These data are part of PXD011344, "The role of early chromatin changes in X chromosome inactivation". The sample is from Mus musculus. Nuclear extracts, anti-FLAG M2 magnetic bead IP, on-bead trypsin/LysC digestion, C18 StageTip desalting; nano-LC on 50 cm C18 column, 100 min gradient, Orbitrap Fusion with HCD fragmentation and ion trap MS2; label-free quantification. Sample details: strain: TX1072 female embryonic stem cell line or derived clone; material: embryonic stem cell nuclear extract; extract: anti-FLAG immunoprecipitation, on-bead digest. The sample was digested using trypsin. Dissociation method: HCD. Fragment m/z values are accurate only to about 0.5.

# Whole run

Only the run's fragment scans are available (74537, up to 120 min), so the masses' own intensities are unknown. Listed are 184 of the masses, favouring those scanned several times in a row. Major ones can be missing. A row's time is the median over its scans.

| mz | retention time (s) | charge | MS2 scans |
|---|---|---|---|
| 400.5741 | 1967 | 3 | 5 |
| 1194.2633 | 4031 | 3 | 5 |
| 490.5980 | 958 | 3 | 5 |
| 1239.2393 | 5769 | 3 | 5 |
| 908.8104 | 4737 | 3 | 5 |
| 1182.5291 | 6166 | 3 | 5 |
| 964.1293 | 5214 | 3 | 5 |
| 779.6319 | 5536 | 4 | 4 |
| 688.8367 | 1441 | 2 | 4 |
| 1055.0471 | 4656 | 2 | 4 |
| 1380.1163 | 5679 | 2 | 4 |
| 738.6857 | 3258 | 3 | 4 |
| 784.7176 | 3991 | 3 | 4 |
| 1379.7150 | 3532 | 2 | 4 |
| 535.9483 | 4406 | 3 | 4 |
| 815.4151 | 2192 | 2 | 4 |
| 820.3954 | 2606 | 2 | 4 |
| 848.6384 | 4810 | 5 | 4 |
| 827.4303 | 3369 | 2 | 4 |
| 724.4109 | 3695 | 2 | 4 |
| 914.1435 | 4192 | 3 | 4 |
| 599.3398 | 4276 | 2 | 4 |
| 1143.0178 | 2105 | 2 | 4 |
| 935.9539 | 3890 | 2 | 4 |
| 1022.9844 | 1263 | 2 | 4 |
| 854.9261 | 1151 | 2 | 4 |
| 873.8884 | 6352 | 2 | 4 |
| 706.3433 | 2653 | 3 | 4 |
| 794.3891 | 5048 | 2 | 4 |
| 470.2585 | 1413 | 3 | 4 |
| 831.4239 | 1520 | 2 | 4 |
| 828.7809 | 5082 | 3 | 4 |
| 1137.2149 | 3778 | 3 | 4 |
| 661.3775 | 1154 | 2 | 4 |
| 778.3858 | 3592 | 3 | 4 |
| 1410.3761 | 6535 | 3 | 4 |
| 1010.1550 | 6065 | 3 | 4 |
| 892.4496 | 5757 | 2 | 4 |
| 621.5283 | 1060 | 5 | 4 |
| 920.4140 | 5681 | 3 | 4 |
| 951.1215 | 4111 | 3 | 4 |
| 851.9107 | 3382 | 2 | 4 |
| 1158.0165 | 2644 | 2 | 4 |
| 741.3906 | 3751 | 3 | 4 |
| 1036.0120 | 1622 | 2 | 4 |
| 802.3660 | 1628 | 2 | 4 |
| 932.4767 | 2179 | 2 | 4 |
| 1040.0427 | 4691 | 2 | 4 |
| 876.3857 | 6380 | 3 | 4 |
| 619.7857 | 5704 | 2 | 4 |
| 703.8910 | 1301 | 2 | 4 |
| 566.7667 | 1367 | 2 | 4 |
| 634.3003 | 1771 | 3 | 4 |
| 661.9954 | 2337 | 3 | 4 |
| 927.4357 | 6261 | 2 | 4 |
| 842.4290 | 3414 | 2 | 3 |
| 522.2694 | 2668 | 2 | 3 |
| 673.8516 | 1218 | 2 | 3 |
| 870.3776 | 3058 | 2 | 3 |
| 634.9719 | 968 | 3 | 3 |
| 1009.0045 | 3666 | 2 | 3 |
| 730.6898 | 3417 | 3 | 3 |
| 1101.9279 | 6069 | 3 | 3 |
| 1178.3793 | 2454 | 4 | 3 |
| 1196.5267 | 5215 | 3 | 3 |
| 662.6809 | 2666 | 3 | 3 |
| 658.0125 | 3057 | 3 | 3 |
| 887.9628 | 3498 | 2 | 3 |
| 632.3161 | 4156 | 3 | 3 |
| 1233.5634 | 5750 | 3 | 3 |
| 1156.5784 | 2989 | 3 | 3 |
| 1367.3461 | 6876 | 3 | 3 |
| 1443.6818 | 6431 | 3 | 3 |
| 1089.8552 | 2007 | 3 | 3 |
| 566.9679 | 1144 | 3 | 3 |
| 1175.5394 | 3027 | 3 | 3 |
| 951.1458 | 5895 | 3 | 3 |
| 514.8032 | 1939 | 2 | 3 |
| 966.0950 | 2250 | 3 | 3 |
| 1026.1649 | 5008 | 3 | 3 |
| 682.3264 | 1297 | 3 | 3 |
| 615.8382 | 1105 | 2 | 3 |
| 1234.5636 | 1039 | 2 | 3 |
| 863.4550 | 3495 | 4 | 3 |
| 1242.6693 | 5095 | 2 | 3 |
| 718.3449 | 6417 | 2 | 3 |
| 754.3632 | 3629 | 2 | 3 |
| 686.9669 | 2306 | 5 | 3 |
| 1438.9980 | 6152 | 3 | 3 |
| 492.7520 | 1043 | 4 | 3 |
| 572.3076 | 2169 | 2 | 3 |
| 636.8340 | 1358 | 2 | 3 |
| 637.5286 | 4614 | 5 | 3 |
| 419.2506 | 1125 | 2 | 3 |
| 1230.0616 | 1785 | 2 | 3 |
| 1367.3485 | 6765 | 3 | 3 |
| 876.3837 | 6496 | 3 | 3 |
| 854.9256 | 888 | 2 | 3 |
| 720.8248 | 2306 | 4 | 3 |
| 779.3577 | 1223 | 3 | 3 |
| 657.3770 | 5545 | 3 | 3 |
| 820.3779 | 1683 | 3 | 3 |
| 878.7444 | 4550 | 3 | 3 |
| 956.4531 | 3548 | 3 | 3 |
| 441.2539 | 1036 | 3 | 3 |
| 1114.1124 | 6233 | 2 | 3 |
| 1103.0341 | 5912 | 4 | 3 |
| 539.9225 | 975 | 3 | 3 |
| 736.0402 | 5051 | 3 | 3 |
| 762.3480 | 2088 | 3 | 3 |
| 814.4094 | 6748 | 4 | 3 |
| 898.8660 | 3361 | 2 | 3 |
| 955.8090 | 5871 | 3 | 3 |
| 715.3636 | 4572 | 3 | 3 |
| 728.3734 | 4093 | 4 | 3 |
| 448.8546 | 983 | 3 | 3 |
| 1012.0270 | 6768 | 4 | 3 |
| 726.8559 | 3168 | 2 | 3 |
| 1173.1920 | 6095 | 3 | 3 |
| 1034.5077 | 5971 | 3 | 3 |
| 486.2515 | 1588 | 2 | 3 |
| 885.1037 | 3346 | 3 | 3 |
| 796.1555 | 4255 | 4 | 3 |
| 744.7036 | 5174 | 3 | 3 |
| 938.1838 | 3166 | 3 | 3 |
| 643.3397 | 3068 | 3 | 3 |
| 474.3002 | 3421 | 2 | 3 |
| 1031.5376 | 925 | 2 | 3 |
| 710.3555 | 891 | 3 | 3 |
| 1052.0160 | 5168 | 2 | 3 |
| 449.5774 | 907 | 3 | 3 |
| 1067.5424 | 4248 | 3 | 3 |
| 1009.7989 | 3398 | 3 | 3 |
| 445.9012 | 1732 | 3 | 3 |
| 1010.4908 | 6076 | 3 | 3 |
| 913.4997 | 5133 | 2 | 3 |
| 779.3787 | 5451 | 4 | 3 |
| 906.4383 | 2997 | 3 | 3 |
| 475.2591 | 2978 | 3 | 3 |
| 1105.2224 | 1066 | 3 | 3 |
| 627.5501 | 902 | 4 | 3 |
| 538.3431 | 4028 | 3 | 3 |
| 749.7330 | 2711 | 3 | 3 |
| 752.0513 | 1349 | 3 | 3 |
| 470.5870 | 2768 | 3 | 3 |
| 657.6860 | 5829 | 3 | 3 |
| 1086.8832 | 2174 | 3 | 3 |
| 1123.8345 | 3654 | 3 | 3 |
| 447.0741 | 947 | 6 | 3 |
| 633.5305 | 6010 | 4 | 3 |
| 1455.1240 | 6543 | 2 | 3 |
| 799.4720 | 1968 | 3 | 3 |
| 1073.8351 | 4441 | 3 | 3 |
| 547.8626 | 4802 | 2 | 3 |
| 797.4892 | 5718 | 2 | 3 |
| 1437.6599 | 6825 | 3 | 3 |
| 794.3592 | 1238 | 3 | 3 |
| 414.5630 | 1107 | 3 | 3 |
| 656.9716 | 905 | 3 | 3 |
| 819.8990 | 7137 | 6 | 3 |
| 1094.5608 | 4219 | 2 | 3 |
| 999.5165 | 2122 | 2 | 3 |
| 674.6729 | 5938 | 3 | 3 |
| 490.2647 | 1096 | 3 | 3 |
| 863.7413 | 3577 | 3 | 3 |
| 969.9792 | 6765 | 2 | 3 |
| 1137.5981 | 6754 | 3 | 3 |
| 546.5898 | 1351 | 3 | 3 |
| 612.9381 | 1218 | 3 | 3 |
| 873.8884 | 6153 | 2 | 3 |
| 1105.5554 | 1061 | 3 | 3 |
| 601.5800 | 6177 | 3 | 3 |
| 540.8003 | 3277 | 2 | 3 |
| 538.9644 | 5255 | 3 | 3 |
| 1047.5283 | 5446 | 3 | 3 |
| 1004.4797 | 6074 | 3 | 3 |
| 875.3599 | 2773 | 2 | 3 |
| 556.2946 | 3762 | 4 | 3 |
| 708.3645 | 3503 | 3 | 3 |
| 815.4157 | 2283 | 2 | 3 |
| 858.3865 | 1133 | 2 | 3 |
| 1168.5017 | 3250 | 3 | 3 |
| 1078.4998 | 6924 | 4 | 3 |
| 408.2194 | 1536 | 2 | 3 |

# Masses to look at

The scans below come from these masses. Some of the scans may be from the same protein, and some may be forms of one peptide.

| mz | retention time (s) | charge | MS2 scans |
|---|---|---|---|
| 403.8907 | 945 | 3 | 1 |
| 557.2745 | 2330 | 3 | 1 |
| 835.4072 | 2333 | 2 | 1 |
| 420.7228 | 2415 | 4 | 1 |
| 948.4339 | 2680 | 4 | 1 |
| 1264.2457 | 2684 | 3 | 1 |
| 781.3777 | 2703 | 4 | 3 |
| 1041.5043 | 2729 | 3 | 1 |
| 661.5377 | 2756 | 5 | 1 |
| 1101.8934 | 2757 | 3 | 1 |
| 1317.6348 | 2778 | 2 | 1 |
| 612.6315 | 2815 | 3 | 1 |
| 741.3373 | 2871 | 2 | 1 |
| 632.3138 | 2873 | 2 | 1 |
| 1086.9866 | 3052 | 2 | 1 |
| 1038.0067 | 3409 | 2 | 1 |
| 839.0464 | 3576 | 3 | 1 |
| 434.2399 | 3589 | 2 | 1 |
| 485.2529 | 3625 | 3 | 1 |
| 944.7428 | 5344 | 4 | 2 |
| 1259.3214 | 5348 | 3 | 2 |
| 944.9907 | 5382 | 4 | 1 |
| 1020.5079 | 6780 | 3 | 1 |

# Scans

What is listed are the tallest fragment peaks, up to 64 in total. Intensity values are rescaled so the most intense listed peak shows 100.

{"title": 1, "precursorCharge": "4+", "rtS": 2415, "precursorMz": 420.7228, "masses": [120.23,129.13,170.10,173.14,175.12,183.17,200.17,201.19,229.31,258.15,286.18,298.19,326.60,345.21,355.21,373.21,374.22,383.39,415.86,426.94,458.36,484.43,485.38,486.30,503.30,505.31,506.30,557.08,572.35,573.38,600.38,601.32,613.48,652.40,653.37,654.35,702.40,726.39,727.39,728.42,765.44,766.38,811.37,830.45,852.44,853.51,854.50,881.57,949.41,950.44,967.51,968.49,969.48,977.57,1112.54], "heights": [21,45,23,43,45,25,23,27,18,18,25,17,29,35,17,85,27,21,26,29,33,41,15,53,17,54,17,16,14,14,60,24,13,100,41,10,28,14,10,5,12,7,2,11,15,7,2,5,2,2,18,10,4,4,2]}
Fragment matches:
* 652.40 = y5+
* 373.21 = b3+
* 600.38 = b5+
* 505.31 = y4+
* 486.30 = b4+
* 129.13 = a1+
* 175.12 = y1+
* 653.37 = y5+ isotope
* 484.43 = y8++
* 345.21 = a3+
* 458.36 = b8++
* 426.94 = y7++
* 326.60 = y5++
* 374.22 = b3+ isotope
* 286.18 = b2+
* 601.32 = b5+ isotope
* 383.39 = y6++
* 120.23 = imm. F
* 967.51 = y8+
* 258.15 = a2+
* 355.21 = b3-H2O+
* 506.30 = y4+ isotope
* 852.44 = y7+
* 572.35 = a5+
* 765.44 = y6+
* 968.49 = y8+ isotope
* 853.51 = y7+ isotope
* 766.38 = y6+ isotope
* 950.44 = y8-NH3+
* 949.41 = y8-H2O+
* 811.37 = b7-NH3+
Sequences that fit:
- RESLNIDSIFSKDR [99%]
Protein: Ubiquitin carboxyl-terminal hydrolase 54 (Usp54, Q8BL06)

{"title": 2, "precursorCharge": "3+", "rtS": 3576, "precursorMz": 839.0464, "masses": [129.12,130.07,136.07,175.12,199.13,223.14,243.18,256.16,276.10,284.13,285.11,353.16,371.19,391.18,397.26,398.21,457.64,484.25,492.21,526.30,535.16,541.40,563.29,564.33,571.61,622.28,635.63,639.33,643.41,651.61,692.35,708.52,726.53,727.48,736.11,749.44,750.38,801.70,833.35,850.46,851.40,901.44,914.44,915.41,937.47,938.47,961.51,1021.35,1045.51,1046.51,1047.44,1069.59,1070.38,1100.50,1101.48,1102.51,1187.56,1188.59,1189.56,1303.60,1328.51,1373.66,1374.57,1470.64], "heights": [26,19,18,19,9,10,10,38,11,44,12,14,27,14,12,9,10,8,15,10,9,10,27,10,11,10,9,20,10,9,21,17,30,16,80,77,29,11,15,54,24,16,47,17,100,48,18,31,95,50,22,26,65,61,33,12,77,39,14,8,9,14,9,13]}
Fragment matches:
* 937.47 = y9+
* 1045.51 = b10+
* 736.11 = y13++
* 749.44 = y7+
* 1187.56 = y11+
* 1100.50 = y10+
* 850.46 = y8+
* 1046.51 = b10+ isotope
* 938.47 = y9+ isotope
* 914.44 = b9+
* 1188.59 = y11+ isotope
* 1101.48 = y10+ isotope
* 726.53 = b7+
* 750.38 = y7+ isotope
* 563.29 = y5+
* 851.40 = y8+ isotope
* 692.35 = y6+
* 639.33 = b6+
* 175.12 = y1+
* 136.07 = imm. Y
* 708.52 = b13++
* 915.41 = b9+ isotope
* 727.48 = b7+ isotope
* 492.21 = y4+
* 391.18 = y3+
* 1373.66 = y12+
* 1470.64 = y13+
* 801.70 = y14++
* 564.33 = y5+ isotope
* 526.30 = b5+
* 243.18 = b2+
* 622.28 = b6-NH3+
* 1374.57 = y12+ isotope
* 1328.51 = b12+
Sequences that fit:
- KNPADISMGMPWSYSTGEATSER [99%]
Protein: Ubiquitin carboxyl-terminal hydrolase 54 (Usp54, Q8BL06)

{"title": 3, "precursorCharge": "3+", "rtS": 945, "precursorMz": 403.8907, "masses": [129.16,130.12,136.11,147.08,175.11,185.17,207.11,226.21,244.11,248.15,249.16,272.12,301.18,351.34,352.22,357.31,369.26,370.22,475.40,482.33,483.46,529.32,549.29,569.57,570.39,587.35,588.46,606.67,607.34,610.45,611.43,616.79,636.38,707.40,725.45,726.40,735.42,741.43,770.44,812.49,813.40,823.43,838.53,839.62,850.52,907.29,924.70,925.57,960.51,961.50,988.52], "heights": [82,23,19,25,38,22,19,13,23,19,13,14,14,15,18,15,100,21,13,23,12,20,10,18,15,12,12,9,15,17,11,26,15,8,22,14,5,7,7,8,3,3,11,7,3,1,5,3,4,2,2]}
Fragment matches:
* 369.26 = y3+
* 129.16 = b2+
* 175.11 = y1+
* 482.33 = y4+
* 244.11 = b3+
* 725.45 = y6+
* 185.17 = y3++
* 370.22 = y3+ isotope
* 352.22 = y3-NH3+
* 610.45 = y5+
* 272.12 = y2+
* 838.53 = y7+
* 707.40 = y6-H2O+
* 839.62 = y7+ isotope
* 823.43 = b8-H2O+
Sequences that fit:
- AGDQLDKIPPR [99%]
Protein: Ubiquitin carboxyl-terminal hydrolase 54 (Usp54, Q8BL06)

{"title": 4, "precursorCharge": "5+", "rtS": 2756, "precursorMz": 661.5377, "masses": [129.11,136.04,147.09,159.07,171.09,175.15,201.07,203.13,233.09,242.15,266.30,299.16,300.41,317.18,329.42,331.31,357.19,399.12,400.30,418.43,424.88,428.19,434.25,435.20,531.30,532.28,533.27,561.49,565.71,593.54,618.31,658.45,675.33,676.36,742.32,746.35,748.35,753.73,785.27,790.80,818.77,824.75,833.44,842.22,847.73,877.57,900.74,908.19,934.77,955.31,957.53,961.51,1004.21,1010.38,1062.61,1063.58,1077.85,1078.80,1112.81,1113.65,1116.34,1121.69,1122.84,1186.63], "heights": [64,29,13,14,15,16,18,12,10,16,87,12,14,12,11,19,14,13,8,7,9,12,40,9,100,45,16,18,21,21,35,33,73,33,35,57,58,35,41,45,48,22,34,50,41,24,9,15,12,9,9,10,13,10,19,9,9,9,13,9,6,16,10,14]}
Fragment matches:
* 531.30 = y5+
* 266.30 = y5++
* 675.33 = y7+
* 748.35 = b20+++
* 746.35 = y8+
* 532.28 = y5+ isotope
* 790.80 = b21+++
* 434.25 = y4+
* 618.31 = y6+
* 833.44 = y9+
* 676.36 = y7+ isotope
* 824.75 = b22+++
* 331.31 = y3+
* 1062.61 = y11+
* 242.15 = b2+
* 1121.69 = b20++
* 175.15 = y1+
* 357.19 = b3+
* 1112.81 = b20-H2O++
* 317.18 = b5++
* 961.51 = b8+
* 1063.58 = y11+ isotope
* 435.20 = y4+ isotope
* 957.53 = b27+++
Sequences that fit:
- LKDFKETVSNMIHSRPSLASQTSAGSPCVGR [98%]
Protein: Ubiquitin carboxyl-terminal hydrolase 54 (Usp54, Q8BL06)

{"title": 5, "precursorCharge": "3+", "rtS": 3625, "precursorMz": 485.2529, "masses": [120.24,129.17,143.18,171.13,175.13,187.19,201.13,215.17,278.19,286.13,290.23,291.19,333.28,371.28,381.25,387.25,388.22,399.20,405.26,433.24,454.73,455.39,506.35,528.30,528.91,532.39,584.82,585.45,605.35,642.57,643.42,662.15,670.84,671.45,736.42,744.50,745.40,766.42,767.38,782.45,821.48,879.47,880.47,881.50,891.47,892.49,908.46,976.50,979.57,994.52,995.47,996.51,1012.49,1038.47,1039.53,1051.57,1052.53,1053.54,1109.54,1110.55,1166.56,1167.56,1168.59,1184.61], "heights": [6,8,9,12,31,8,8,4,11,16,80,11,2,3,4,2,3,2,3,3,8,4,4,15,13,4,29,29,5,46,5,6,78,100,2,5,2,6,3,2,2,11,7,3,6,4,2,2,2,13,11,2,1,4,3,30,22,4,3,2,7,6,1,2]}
Fragment matches:
* 290.23 = y2+
* 670.84 = y11++
* 642.57 = y10++
* 175.13 = y1+
* 584.82 = y9++
* 286.13 = b3+
* 528.30 = y8++ or b5-H2O+
* 171.13 = b2+
* 143.18 = a2+
* 454.73 = y7++
* 891.47 = y7-NH3+
* 120.24 = imm. F
* 605.35 = y5+
* 506.35 = y4+
* 1038.47 = y8-NH3+
* 892.49 = y7-NH3+ isotope
* 371.28 = a4+
* 405.26 = y3+
* 388.22 = y3-NH3+
* 387.25 = y3-H2O+
* 399.20 = b4+
* 908.46 = y7+
Sequences that fit:
- LGDLFFRVTDDR [99%]
Protein: Ubiquitin carboxyl-terminal hydrolase 54 (Usp54, Q8BL06)

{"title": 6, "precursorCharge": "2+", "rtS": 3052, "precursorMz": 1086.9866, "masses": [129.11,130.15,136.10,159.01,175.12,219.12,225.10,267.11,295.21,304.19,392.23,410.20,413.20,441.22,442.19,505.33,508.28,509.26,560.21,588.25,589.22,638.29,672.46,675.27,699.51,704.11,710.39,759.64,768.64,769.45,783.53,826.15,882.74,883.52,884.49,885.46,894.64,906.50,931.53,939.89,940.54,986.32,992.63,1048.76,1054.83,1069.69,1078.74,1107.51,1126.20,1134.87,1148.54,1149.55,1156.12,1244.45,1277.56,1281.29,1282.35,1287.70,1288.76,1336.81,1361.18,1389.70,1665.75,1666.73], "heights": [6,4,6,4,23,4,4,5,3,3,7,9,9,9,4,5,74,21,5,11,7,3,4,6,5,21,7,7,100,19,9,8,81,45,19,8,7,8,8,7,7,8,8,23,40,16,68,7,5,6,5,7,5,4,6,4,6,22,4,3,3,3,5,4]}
Fragment matches:
* 768.64 = y13++
* 882.74 = y15++
* 508.28 = y4+
* 175.12 = y1+
* 704.11 = y12++
* 509.26 = y4+ isotope
* 410.20 = b3+
* 826.15 = y14++
* 906.50 = y8-NH3+
* 392.23 = b3-H2O+
* 710.39 = y6+
* 939.89 = y16++
* 505.33 = b4-H2O+
* 1148.54 = y10-NH3+
* 1665.75 = b14+
* 267.11 = a2+
* 1666.73 = b14+ isotope
* 638.29 = b5+
* 295.21 = b2+
* 1389.70 = y12-NH3+
* 304.19 = y2+
Sequences that fit:
- YMDLDELQNQGRSDGFER [99%]
Protein: Ubiquitin carboxyl-terminal hydrolase 54 (Usp54, Q8BL06)

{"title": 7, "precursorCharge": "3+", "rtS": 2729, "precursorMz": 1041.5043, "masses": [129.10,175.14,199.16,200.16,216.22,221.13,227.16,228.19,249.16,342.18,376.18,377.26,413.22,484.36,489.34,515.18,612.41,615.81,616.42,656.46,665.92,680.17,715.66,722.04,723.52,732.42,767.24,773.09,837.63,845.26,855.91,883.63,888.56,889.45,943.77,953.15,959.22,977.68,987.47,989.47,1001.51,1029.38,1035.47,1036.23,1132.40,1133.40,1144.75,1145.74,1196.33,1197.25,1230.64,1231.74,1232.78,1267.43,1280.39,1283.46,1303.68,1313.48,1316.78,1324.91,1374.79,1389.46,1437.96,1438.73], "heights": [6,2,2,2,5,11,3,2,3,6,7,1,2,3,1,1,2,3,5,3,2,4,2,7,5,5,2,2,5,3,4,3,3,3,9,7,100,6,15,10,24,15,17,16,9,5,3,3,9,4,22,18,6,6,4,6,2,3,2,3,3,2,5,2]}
Fragment matches:
* 959.22 = y27+++
* 1230.64 = y12+
* 1035.47 = precursor-H2O+++
* 221.13 = a2+
* 989.47 = b9+
* 1196.33 = y22++ or b22++
* 943.77 = y18++
* 1132.40 = y21++
* 376.18 = y4+
* 1267.43 = y24++
* 1437.96 = y27++
* 837.63 = y16++
* 723.52 = y14++
* 1324.91 = y25++
* 615.81 = y12++
* 249.16 = b2+
* 845.26 = y24+++
* 773.09 = y15++
* 175.14 = y1+
* 377.26 = y4+ isotope
Sequences that fit:
- TFPEDAAKEFTPDEVSKPTANDIKDGGSR [99%]
Protein: Ubiquitin carboxyl-terminal hydrolase 54 (Usp54, Q8BL06)

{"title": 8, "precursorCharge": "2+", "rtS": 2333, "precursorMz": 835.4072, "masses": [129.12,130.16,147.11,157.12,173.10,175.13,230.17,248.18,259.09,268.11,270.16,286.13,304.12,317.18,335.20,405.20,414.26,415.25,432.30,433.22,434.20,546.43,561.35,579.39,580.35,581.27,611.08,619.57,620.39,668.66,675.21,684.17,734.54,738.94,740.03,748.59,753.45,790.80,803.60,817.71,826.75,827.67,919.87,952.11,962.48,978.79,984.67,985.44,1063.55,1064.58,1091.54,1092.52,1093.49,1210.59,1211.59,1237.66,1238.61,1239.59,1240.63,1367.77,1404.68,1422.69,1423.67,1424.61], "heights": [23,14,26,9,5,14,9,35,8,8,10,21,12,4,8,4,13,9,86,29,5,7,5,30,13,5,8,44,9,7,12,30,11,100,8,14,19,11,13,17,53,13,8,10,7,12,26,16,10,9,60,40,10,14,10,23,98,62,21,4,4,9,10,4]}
Fragment matches:
* 1238.61 = b10+
* 432.30 = y4+
* 1239.59 = b10+ isotope
* 1091.54 = b9+
* 826.75 = precursor-H2O++
* 619.57 = y10++
* 1092.52 = b9+ isotope
* 248.18 = y2+
* 684.17 = y11++
* 579.39 = y5+
* 433.22 = b4+
* 147.11 = y1+ or a2+
* 129.12 = y1-H2O+
* 1237.66 = y10+
* 286.13 = b3-H2O+
* 748.59 = y12++
* 1210.59 = a10+
* 175.13 = b2+
* 580.35 = y5+ isotope
* 414.26 = y4-H2O+
* 304.12 = b3+
* 675.21 = b6-H2O+
* 1063.55 = a9+
* 157.12 = b2-H2O+
* 1422.69 = b12+
* 230.17 = y2-H2O+
* 335.20 = y3+
* 546.43 = b9++
* 962.48 = b8+
* 561.35 = y5-H2O+
* 434.20 = b4+ isotope
* 317.18 = y3-H2O+
* 1404.68 = b12-H2O+
* 405.20 = a4+
Sequences that fit:
- SSEEPYRLEFPSTK [99%]
Protein: Ubiquitin carboxyl-terminal hydrolase 54 (Usp54, Q8BL06)

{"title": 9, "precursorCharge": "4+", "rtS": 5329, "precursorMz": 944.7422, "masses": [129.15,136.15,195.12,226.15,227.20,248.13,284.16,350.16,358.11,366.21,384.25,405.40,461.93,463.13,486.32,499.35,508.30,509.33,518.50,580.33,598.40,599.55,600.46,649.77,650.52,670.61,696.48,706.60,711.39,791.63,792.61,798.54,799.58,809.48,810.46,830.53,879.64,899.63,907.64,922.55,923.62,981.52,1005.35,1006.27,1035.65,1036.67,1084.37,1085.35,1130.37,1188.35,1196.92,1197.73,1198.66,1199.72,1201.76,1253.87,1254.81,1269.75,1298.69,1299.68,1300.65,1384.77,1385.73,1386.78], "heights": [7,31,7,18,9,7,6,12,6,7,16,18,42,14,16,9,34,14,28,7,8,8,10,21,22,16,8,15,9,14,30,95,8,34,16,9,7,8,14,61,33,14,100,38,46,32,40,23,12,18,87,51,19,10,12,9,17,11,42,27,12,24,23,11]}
Fragment matches:
* 1005.35 = y18++
* 798.54 = y22+++
* 1196.92 = y22++
* 922.55 = b8+
* 1035.65 = b9+
* 1298.69 = y11+
* 461.93 = b8++
* 1084.37 = y20++
* 809.48 = b7+
* 508.30 = y4+
* 923.62 = b8+ isotope
* 1036.67 = b9+ isotope
* 136.15 = imm. Y
* 518.50 = b9++
* 1299.68 = y11+ isotope
* 1384.77 = b12+
* 1385.73 = b12+ isotope
* 405.40 = b7++
* 486.32 = b4+
* 810.46 = b7+ isotope
* 670.61 = y18+++
* 706.60 = y12++
* 509.33 = y4+ isotope
* 1201.76 = y10+
* 1269.75 = b11+
* 696.48 = b6+
* 248.13 = y2+
* 195.12 = b2+
* 129.15 = y1-H2O+
* 879.64 = y7-NH3+
* 358.11 = b3+
Sequences that fit:
- GHYQPLLLLYADPQGTPVSAQDLPPHAQFLPYTK [99%]
Protein: Ubiquitin carboxyl-terminal hydrolase 54 (Usp54, Q8BL06)

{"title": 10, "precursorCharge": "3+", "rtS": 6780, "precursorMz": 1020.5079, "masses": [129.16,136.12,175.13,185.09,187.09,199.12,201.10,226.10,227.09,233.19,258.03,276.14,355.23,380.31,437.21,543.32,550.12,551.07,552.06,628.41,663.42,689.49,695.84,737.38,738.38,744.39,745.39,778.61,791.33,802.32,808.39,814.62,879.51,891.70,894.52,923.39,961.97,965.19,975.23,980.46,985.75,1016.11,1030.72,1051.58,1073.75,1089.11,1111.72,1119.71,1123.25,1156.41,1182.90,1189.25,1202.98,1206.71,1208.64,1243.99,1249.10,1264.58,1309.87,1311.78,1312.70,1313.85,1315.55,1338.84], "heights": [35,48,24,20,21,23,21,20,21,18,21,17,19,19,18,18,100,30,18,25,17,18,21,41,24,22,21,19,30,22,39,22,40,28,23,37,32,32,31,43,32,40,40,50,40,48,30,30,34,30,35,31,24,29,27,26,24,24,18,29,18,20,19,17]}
Fragment matches: no assignments
Sequences that fit: not identified

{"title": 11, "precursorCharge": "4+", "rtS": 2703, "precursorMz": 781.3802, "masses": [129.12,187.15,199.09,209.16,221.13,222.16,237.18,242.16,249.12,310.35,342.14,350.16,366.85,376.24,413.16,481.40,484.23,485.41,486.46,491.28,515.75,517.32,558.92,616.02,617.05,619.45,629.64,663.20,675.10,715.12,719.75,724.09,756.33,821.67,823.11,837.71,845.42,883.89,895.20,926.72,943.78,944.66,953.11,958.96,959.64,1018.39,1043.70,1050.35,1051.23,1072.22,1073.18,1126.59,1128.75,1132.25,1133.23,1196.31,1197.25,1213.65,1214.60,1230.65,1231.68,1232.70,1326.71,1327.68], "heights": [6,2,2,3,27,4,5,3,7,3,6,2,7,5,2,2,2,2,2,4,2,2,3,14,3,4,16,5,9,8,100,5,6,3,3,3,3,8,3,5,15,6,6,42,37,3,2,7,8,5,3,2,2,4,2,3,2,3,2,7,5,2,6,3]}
The same neutral mass as scan 7, at another charge and at about the same time. The peaks in common include scan 7's b2+, y4+, y12+, y12++, y16++, y18++, y21++ and y27+++.
Fragment matches:
* 958.96 = y27+++
* 221.13 = a2+
* 629.64 = y18+++
* 943.78 = y18++
* 616.02 = y12++
* 249.12 = b2+
* 1230.65 = y12+
* 376.24 = y4+
* 1132.25 = y21++
* 491.28 = y5+
* 1213.65 = y12-NH3+
* 837.71 = y16++
* 895.20 = y17++
* 310.35 = y6++
* 481.40 = y9++
* 1214.60 = y12-NH3+ isotope
Sequences that fit:
- TFPEDAAKEFTPDEVSKPTANDIKDGGSR [99%]
Protein: Ubiquitin carboxyl-terminal hydrolase 54 (Usp54, Q8BL06)

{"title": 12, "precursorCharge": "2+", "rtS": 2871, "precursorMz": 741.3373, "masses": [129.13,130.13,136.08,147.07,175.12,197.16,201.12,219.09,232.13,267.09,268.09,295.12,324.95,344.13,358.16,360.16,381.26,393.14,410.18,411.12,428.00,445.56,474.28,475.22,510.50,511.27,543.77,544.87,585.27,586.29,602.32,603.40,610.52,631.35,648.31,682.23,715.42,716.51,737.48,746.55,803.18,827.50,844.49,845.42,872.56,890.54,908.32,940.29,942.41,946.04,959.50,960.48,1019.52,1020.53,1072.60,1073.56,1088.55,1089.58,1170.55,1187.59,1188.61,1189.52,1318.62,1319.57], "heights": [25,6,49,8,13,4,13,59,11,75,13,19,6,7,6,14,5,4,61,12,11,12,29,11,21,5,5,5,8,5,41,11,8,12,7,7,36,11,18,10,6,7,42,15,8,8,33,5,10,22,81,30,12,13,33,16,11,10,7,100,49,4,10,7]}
Against scan 6, this peptide measures about 691.30 Da lighter. Recurring here: that scan's b2+, b3+ and y1+. Moved by the same mass, divided by the ion's charge: that scan's y12++ to 358.16 (y6++ here).
Fragment matches:
* 1187.59 = y10+
* 959.50 = y8+
* 267.09 = a2+
* 410.18 = b3+
* 1188.61 = y10+ isotope
* 844.49 = y7+
* 602.32 = y5+
* 715.42 = y6+
* 1072.60 = y9+
* 960.48 = y8+ isotope
* 474.28 = y4+
* 295.12 = b2+
* 1073.56 = y9+ isotope
* 845.42 = y7+ isotope
* 360.16 = y3+
* 175.12 = y1+
* 411.12 = b3+ isotope
* 603.40 = y5+ isotope
* 232.13 = y2+
* 475.22 = y4+ isotope
* 716.51 = y6+ isotope
* 1318.62 = y11+
* 942.41 = y8-NH3+
* 585.27 = y5-NH3+ or y10-H2O++
* 827.50 = y7-NH3+
* 1170.55 = y10-NH3+
* 1319.57 = y11+ isotope
* 358.16 = y6++
* 393.14 = b3-NH3+
Sequences that fit:
- YMDLDELQNQGR [99%]
Protein: Ubiquitin carboxyl-terminal hydrolase 54 (Usp54, Q8BL06)

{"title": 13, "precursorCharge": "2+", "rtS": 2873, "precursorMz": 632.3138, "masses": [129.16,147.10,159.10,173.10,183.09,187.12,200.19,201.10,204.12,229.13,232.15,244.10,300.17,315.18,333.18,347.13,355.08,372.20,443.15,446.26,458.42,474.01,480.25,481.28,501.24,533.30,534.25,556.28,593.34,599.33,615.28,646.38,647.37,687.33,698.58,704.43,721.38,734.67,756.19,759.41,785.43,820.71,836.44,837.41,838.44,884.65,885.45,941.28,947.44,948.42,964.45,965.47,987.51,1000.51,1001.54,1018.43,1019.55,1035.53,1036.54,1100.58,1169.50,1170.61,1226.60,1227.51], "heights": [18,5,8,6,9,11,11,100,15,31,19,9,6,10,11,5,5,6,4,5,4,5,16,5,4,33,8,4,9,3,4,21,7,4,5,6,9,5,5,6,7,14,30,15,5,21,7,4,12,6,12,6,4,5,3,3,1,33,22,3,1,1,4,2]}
Fragment matches:
* 201.10 = a2+
* 1035.53 = y9+
* 229.13 = b2+
* 836.44 = y7+
* 1036.54 = y9+ isotope
* 129.16 = y1-H2O+
* 480.25 = y4+
* 837.41 = y7+ isotope
* 204.12 = y2+
* 964.45 = y8+
* 947.44 = y8-NH3+
* 333.18 = y3+
* 187.12 = y2-NH3+
* 315.18 = y3-H2O+
* 721.38 = y6+
* 593.34 = y5+
* 965.47 = y8+ isotope
* 948.42 = y8-NH3+ isotope
* 704.43 = y6-NH3+
* 300.17 = b3+
* 147.10 = y1+
* 481.28 = y4+ isotope
* 1100.58 = b10-NH3+
* 1018.43 = y9-NH3+
* 1019.55 = y9-NH3+ isotope
Sequences that fit:
- DIAQDQLFEGK [99%]
Protein: Ubiquitin carboxyl-terminal hydrolase 54 (Usp54, Q8BL06)

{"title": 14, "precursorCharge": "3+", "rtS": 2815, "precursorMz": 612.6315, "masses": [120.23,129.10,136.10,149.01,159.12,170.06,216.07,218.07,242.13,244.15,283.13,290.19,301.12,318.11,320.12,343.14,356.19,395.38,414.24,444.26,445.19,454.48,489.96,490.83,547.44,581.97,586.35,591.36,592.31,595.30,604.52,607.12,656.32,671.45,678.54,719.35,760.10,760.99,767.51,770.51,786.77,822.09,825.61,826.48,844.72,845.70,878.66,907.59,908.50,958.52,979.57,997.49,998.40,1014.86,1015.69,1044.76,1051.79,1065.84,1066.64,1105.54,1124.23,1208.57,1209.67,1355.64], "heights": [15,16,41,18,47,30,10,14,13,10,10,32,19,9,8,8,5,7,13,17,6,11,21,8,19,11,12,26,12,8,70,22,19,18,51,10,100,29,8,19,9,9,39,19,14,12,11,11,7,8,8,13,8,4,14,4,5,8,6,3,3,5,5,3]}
Fragment matches:
* 760.10 = y13++
* 604.52 = y11++
* 678.54 = y12++
* 159.12 = imm. W
* 136.10 = imm. Y
* 825.61 = y14++
* 290.19 = a2+
* 489.96 = y9++
* 301.12 = y3+
* 547.44 = y10++
* 770.51 = y7+
* 671.45 = y6+
* 129.10 = y1-H2O+
* 120.23 = imm. F
* 414.24 = y4+
* 907.59 = y8+
* 454.48 = y8++
* 283.13 = y3-H2O+
* 244.15 = y2+
* 318.11 = b2+
* 908.50 = y8+ isotope
* 1208.57 = y11+
* 1209.67 = y11+ isotope
* 1355.64 = y12+
Sequences that fit:
- WMYFDDAHVKEIGPK [99%]
Protein: Ubiquitin carboxyl-terminal hydrolase 54 (Usp54, Q8BL06)

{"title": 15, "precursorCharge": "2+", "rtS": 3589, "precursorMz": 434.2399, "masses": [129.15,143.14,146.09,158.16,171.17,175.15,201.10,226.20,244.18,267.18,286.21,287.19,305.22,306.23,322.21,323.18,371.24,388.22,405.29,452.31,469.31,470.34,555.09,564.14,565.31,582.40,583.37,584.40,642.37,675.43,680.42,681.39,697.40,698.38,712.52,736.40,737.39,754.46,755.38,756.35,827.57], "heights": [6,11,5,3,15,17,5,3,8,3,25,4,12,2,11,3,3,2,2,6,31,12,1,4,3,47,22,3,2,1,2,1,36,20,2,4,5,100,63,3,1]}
Relative to scan 5, the neutral mass is about 586.27 Da lighter. Shared peaks include that scan's b2+, b3+ and y1+. Moved by the same mass: that scan's y7+ to 322.21 (y2+ here).
Fragment matches:
* 754.46 = y6+
* 755.38 = y6+ isotope
* 582.40 = y4+
* 697.40 = y5+
* 469.31 = y3+
* 286.21 = b3+
* 583.37 = y4+ isotope
* 698.38 = y5+ isotope
* 175.15 = y1+
* 171.17 = b2+
* 470.34 = y3+ isotope
* 305.22 = y2-NH3+
* 143.14 = a2+
* 322.21 = y2+
* 452.31 = y3-NH3+
* 737.39 = y6-NH3+
* 736.40 = y6-H2O+
* 158.16 = y1-NH3+
* 371.24 = a4+
* 680.42 = y5-NH3+
* 675.43 = b6-H2O+
Sequences that fit:
- LGDLFFR [99%]
Protein: Ubiquitin carboxyl-terminal hydrolase 54 (Usp54, Q8BL06)

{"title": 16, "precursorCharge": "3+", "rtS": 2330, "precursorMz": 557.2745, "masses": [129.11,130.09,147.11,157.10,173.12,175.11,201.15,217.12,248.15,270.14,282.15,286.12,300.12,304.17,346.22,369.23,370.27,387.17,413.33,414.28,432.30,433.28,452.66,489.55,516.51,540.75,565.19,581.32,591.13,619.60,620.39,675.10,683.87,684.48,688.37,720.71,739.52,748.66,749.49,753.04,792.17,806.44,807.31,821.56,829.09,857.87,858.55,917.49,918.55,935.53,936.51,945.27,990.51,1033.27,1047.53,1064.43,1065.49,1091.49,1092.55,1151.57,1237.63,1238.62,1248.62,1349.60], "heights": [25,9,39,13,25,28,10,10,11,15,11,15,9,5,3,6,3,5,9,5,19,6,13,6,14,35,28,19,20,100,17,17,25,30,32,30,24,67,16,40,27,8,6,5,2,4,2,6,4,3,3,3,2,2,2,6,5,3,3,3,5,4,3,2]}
Same neutral mass as scan 8, at another charge and at about the same time. Recurring here: scan 8's b3+, b9+, y2+, y4+, y10+, y10++, y11++ and y12++.
Fragment matches:
* 619.60 = y10++
* 748.66 = y12++
* 147.11 = y1+
* 175.11 = b2+
* 792.17 = y13++
* 129.11 = y1-H2O+
* 683.87 = y11++
* 739.52 = y12-H2O++
* 432.30 = y4+
* 675.10 = y11-H2O++ or b6-H2O+
* 286.12 = b3-H2O+
* 157.10 = b2-H2O+
* 248.15 = y2+
* 217.12 = b4++ or y4++
* 413.33 = y10+++
* 489.55 = y8++
* 821.56 = y7+
* 304.17 = b3+
* 1237.63 = y10+
* 1091.49 = b9+
* 1092.55 = b9+ isotope
Sequences that fit:
- SSEEPYRLEFPSTK [99%]
Protein: Ubiquitin carboxyl-terminal hydrolase 54 (Usp54, Q8BL06)

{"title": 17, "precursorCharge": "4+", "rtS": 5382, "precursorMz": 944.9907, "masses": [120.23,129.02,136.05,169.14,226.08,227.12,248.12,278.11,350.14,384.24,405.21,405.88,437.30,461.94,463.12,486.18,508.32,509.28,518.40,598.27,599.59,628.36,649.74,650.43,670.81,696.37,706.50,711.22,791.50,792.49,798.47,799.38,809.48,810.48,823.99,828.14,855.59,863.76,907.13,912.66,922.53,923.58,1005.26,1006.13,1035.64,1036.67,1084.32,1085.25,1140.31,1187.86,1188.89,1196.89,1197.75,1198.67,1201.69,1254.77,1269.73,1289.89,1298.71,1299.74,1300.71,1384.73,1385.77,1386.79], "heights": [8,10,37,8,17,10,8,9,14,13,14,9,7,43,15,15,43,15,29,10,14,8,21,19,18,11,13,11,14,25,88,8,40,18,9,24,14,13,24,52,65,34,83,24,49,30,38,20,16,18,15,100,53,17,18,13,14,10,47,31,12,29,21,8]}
Fragment matches:
* 1196.89 = y22++
* 798.47 = y22+++
* 1005.26 = y18++
* 922.53 = b8+
* 1035.64 = b9+
* 1298.71 = y11+
* 461.94 = b8++
* 508.32 = y4+
* 809.48 = b7+
* 1084.32 = y20++
* 136.05 = imm. Y
* 923.58 = b8+ isotope
* 1299.74 = y11+ isotope
* 1036.67 = b9+ isotope
* 1384.73 = b12+
* 518.40 = b9++
* 828.14 = y14++
* 907.13 = y16++
* 1385.77 = b12+ isotope
* 810.48 = b7+ isotope
* 1187.86 = y22-H2O++
* 1201.69 = y10+
* 1140.31 = y31+++
* 486.18 = b4+
* 509.28 = y4+ isotope
* 791.50 = b7-H2O+
* 405.21 = b7++
* 1269.73 = b11+
* 706.50 = y12++
* 863.76 = y15++
* 696.37 = b6+
* 1289.89 = y24++
* 120.23 = imm. F
* 248.12 = y2+
Sequences that fit:
- GHYQPLLLLYADPQGTPVSAQDLPPHAQFLPYTK picked at isotope +1 [45%]
- GHYQPLLLLYADPQ[+0.9840]GTPVSAQDLPPHAQFLPYTK [20%]
- GHYQPLLLLYADPQGTPVSAQ[+0.9840]DLPPHAQFLPYTK [15%]
Protein: Ubiquitin carboxyl-terminal hydrolase 54 (Usp54, Q8BL06)

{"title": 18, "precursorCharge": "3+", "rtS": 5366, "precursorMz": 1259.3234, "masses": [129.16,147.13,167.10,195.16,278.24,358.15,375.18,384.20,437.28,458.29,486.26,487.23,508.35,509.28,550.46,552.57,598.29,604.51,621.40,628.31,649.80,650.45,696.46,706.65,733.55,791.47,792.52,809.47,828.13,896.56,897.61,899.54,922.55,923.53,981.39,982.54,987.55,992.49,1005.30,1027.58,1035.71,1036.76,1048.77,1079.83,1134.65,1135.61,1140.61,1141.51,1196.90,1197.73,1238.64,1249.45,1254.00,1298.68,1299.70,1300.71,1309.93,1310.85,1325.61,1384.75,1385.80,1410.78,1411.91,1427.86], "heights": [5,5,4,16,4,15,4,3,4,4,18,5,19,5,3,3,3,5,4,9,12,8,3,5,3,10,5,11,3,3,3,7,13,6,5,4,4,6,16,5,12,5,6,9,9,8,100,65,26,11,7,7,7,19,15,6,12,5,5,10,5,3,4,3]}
The same neutral mass as scan 9, in a different charge state. Shared peaks include that scan's b7+, b8+, b9+, b12+, y4+, y11+, y18++ and y22++.
Fragment matches:
* 1140.61 = y31+++
* 1196.90 = y22++
* 1298.68 = y11+
* 508.35 = y4+
* 486.26 = b4+
* 195.16 = b2+
* 1005.30 = y18++
* 1299.70 = y11+ isotope
* 358.15 = b3+
* 922.55 = b8+
* 649.80 = y11++
* 1035.71 = b9+
* 809.47 = b7+
* 791.47 = b7-H2O+
* 1384.75 = b12+
* 1134.65 = y31-H2O+++ or y31-NH3+++
* 923.53 = b8+ isotope
* 1036.76 = b9+ isotope
* 509.28 = y4+ isotope
* 147.13 = y1+
* 129.16 = y1-H2O+
* 487.23 = b4+ isotope
* 1385.80 = b12+ isotope
* 1411.91 = y12+
* 621.40 = y5+
* 167.10 = a2+
* 458.29 = a4+
* 828.13 = y14++
* 896.56 = y7+
* 696.46 = b6+
* 1427.86 = y26++
Sequences that fit:
- GHYQPLLLLYADPQGTPVSAQDLPPHAQFLPYTK [99%]
Protein: Ubiquitin carboxyl-terminal hydrolase 54 (Usp54, Q8BL06)

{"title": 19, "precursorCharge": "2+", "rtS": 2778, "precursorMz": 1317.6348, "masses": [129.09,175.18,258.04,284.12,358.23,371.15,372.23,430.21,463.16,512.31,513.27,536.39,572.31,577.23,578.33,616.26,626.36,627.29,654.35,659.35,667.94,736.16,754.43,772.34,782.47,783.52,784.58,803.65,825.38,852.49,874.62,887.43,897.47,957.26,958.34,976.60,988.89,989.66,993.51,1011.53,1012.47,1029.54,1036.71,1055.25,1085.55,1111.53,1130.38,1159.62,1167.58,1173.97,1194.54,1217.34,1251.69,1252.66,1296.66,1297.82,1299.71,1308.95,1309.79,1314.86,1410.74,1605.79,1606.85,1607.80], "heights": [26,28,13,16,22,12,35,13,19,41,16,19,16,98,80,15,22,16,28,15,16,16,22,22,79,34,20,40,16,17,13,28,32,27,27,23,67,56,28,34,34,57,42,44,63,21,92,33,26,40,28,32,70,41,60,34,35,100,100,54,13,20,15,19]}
Fragment matches:
* 1308.95 = precursor-H2O++
* 1130.38 = y21++
* 988.89 = y18++
* 1296.66 = y11+
* 1029.54 = b11+
* 1173.97 = y22++
* 803.65 = y14++
* 1012.47 = b11-NH3+
* 1297.82 = y11+ isotope
* 1011.53 = b11-H2O+
* 1217.34 = y23++
* 897.47 = y7+
* 887.43 = b9+
* 958.34 = b10+
* 129.09 = y1-H2O+
* 358.23 = b4-H2O+
* 754.43 = b8-H2O+
* 772.34 = b8+
* 1605.79 = y14+
* 463.16 = y4+
* 572.31 = b6+
* 659.35 = b7+
* 1606.85 = y14+ isotope
* 874.62 = y16++
Sequences that fit:
- NSSSPVSLDAAPPDSVNVYRDQSTK [99%]
Protein: Ubiquitin carboxyl-terminal hydrolase 54 (Usp54, Q8BL06)

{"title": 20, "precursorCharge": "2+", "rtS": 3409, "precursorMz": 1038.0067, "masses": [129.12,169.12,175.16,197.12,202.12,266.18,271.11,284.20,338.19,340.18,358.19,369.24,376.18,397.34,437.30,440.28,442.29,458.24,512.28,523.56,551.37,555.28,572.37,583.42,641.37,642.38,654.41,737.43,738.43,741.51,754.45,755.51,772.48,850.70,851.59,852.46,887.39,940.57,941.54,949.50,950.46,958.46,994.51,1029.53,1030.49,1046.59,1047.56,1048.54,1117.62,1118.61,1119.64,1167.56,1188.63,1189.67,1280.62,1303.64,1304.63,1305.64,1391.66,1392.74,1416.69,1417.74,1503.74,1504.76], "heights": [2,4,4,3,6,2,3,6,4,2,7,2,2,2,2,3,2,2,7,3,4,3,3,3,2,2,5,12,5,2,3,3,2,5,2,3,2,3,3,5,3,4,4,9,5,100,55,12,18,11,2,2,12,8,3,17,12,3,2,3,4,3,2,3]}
Against scan 19, the neutral mass is about 559.26 Da lighter. The peaks in common include scan 19's b6+, b8+, b9+ and b10+. Moved by the same mass: scan 19's y7+ to 338.19 (y2+ here), y11+ to 737.43 (y6+ here), y14+ to 1046.59 (y9+ here).
Fragment matches:
* 1046.59 = y9+
* 1047.56 = y9+ isotope
* 1117.62 = y10+
* 1303.64 = y12+
* 737.43 = y6+
* 1304.63 = y12+ isotope
* 1188.63 = y11+
* 1118.61 = y10+ isotope
* 1189.67 = y11+ isotope
* 358.19 = b4-H2O+
* 202.12 = b2+
* 949.50 = y8+
* 738.43 = y6+ isotope
* 551.37 = y4+
* 175.16 = y1+
* 338.19 = y2+
* 958.46 = b10+
* 1416.69 = y13+
* 572.37 = b6+
* 950.46 = y8+ isotope
* 1417.74 = y13+ isotope
* 271.11 = b3-H2O+
* 852.46 = y7+
* 941.54 = b10-NH3+
* 555.28 = b6-NH3+
* 754.45 = b8-H2O+
* 940.57 = b10-H2O+
* 376.18 = b4+
* 887.39 = b9+
* 642.38 = b7-NH3+
* 772.48 = b8+
* 1503.74 = y14+
* 437.30 = y3+
* 641.37 = b7-H2O+
Sequences that fit:
- NSSSPVSLDAAPPDSVNVYR [99%]
Protein: Ubiquitin carboxyl-terminal hydrolase 54 (Usp54, Q8BL06)

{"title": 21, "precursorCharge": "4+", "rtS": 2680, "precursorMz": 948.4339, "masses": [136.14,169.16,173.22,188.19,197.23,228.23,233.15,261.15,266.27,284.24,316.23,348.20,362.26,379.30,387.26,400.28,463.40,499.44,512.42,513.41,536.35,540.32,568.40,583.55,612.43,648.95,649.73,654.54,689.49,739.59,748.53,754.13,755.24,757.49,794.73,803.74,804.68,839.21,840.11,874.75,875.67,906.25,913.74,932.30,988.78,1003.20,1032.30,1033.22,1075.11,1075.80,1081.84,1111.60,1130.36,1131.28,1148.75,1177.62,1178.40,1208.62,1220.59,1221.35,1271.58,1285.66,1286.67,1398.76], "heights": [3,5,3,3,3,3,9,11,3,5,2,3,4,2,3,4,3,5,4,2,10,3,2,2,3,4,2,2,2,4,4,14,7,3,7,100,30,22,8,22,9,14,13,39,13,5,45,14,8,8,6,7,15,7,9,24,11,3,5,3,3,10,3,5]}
Fragment matches:
* 803.74 = y14++
* 1032.30 = y19++ or y29+++
* 932.30 = y17++
* 1177.62 = y33+++
* 874.75 = y16++
* 1130.36 = y21++
* 754.13 = y21+++
* 988.78 = y18++
* 261.15 = b2+
* 233.15 = a2+
* 1148.75 = y32+++
* 1111.60 = y9+
* 463.40 = y4+
* 348.20 = b3+
* 387.26 = b4-H2O+
* 136.14 = imm. Y
* 568.40 = b5+
Sequences that fit:
- MESGYESSERNSSSPVSLDAAPPDSVN[+0.9840]VYRDQSTK [35%]
- MESGYESSERNSSSPVSLDAAPPDSVNVYRDQ[+0.9840]STK [30%]
- MESGYESSERNSSSPVSLDAAPPDSVNVYRDQSTK picked at isotope +1 [10%]
Protein: Ubiquitin carboxyl-terminal hydrolase 54 (Usp54, Q8BL06), if the peptide is right

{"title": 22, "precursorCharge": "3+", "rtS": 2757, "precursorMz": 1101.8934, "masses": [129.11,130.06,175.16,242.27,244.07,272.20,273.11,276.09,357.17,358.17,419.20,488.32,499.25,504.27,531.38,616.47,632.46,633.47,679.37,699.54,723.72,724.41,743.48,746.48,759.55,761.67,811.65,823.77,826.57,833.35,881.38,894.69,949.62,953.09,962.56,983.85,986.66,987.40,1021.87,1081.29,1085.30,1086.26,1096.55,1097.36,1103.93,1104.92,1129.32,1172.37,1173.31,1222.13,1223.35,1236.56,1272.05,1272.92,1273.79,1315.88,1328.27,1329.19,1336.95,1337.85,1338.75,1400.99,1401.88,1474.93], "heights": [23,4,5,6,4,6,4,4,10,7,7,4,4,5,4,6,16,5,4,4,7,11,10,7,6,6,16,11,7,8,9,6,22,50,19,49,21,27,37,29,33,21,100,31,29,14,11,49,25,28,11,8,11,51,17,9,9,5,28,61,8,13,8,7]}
Same neutral mass as scan 4, in a different charge state and at about the same time. Shared peaks include scan 4's b2+, b3+, y1+, y5+, y8+ and y9+.
Fragment matches:
* 1172.37 = y23++
* 1021.87 = y29+++
* 1336.95 = y26++
* 949.62 = y19++
* 632.46 = b5+
* 1400.99 = y27++
* 1272.05 = y25++
* 743.48 = b6-H2O+
* 357.17 = b3+
* 881.38 = y18++
* 833.35 = y9+
* 746.48 = y8+
* 761.67 = b6+
* 759.55 = y16++
* 242.27 = b2+
* 633.47 = b5+ isotope
* 504.27 = b4+
* 175.16 = y1+
* 531.38 = y5+
Sequences that fit:
- LKDFKETVSNMIHSRPSLASQTSAGSPCVGR [90%]
Protein: Ubiquitin carboxyl-terminal hydrolase 54 (Usp54, Q8BL06)

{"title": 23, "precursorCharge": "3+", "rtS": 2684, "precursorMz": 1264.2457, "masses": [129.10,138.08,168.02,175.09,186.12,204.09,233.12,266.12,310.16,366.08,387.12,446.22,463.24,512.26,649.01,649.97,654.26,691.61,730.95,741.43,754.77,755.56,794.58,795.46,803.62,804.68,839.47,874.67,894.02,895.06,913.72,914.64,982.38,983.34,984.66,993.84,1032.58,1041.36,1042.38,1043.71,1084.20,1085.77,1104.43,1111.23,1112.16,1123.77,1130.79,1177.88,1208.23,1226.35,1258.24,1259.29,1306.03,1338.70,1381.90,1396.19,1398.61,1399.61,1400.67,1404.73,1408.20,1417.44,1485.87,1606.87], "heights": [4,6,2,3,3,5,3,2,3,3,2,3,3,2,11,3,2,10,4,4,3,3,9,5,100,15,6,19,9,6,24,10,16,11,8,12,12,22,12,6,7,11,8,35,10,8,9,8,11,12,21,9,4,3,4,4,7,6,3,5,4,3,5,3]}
Fragment matches:
* 803.62 = y14++
* 1111.23 = y9+
* 1258.24 = precursor-H2O+++
* 982.38 = b9-H2O+
* 1032.58 = y19++
* 983.34 = b9-H2O+ isotope
* 1112.16 = y9+ isotope
* 1130.79 = y21++
* 1123.77 = y31-H2O+++
* 1177.88 = y33+++
* 839.47 = y15++
* 129.10 = y1-H2O+
* 1396.19 = y26++
* 463.24 = y4+
* 233.12 = a2+
* 446.22 = y4-NH3+
* 1606.87 = y14+
* 387.12 = b4-H2O+
* 168.02 = y3++
Sequences that fit:
- MESGYESSERNSSSPVSLDAAPPDSVN[+0.9840]VYRDQSTK [35%]
- MESGYESSERNSSSPVSLDAAPPDSVNVYRDQSTK picked at isotope +1 [20%]
- MESGYESSERNSSSPVSLDAAPPDSVNVYRDQ[+0.9840]STK [20%]
- MESGYESSERNSSSPVSLDAAPPDSVNVYR[+0.9840]DQSTK [5%]
Protein: Ubiquitin carboxyl-terminal hydrolase 54 (Usp54, Q8BL06), if the peptide is right

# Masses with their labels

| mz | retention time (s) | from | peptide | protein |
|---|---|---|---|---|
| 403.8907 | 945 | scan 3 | AGDQLDKIPPR | Usp54 |
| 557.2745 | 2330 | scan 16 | SSEEPYRLEFPSTK | Usp54 |
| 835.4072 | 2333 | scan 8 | SSEEPYRLEFPSTK | Usp54 |
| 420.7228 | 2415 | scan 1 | RESLNIDSIFSKDR | Usp54 |
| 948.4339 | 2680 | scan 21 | MESGYESSERNSSSPVSLDAAPPDSVN[+0.9840]VYRDQSTK (only a guess) | Usp54, if the peptide is right |
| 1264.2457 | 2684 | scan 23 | MESGYESSERNSSSPVSLDAAPPDSVN[+0.9840]VYRDQSTK (only a guess) | Usp54, if the peptide is right |
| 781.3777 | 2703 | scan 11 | TFPEDAAKEFTPDEVSKPTANDIKDGGSR | Usp54 |
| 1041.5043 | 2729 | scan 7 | TFPEDAAKEFTPDEVSKPTANDIKDGGSR | Usp54 |
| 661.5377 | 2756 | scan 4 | LKDFKETVSNMIHSRPSLASQTSAGSPCVGR | Usp54 |
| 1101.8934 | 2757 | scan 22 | LKDFKETVSNMIHSRPSLASQTSAGSPCVGR | Usp54 |
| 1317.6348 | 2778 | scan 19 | NSSSPVSLDAAPPDSVNVYRDQSTK | Usp54 |
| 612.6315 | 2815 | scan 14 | WMYFDDAHVKEIGPK | Usp54 |
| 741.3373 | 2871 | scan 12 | YMDLDELQNQGR | Usp54 |
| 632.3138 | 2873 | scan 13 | DIAQDQLFEGK | Usp54 |
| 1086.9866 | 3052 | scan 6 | YMDLDELQNQGRSDGFER | Usp54 |
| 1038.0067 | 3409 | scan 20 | NSSSPVSLDAAPPDSVNVYR | Usp54 |
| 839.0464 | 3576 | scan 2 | KNPADISMGMPWSYSTGEATSER | Usp54 |
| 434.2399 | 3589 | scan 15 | LGDLFFR | Usp54 |
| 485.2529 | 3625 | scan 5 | LGDLFFRVTDDR | Usp54 |
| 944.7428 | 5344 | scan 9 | GHYQPLLLLYADPQGTPVSAQDLPPHAQFLPYTK | Usp54 |
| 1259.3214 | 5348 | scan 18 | GHYQPLLLLYADPQGTPVSAQDLPPHAQFLPYTK | Usp54 |
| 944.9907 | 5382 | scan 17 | GHYQPLLLLYADPQGTPVSAQDLPPHAQFLPYTK picked at isotope +1 (modification uncertain) | Usp54 |
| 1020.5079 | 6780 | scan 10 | unknown | - |

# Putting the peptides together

- Scans 1, 2, 3, 4, 5, 6, 7, 8, 9, 11, 12, 13, 14, 15, 16, 17, 18, 19, 20 and 22: 15 peptides of Ubiquitin carboxyl-terminal hydrolase 54 (Usp54, Q8BL06). These scans cover residues 273-284, 315-329, 340-373, 447-488, 522-535, 546-574, 610-634, 720-737, 965-998 and 1062-1075 of its 1588 residues. Scans 21 and 23 may belong here too.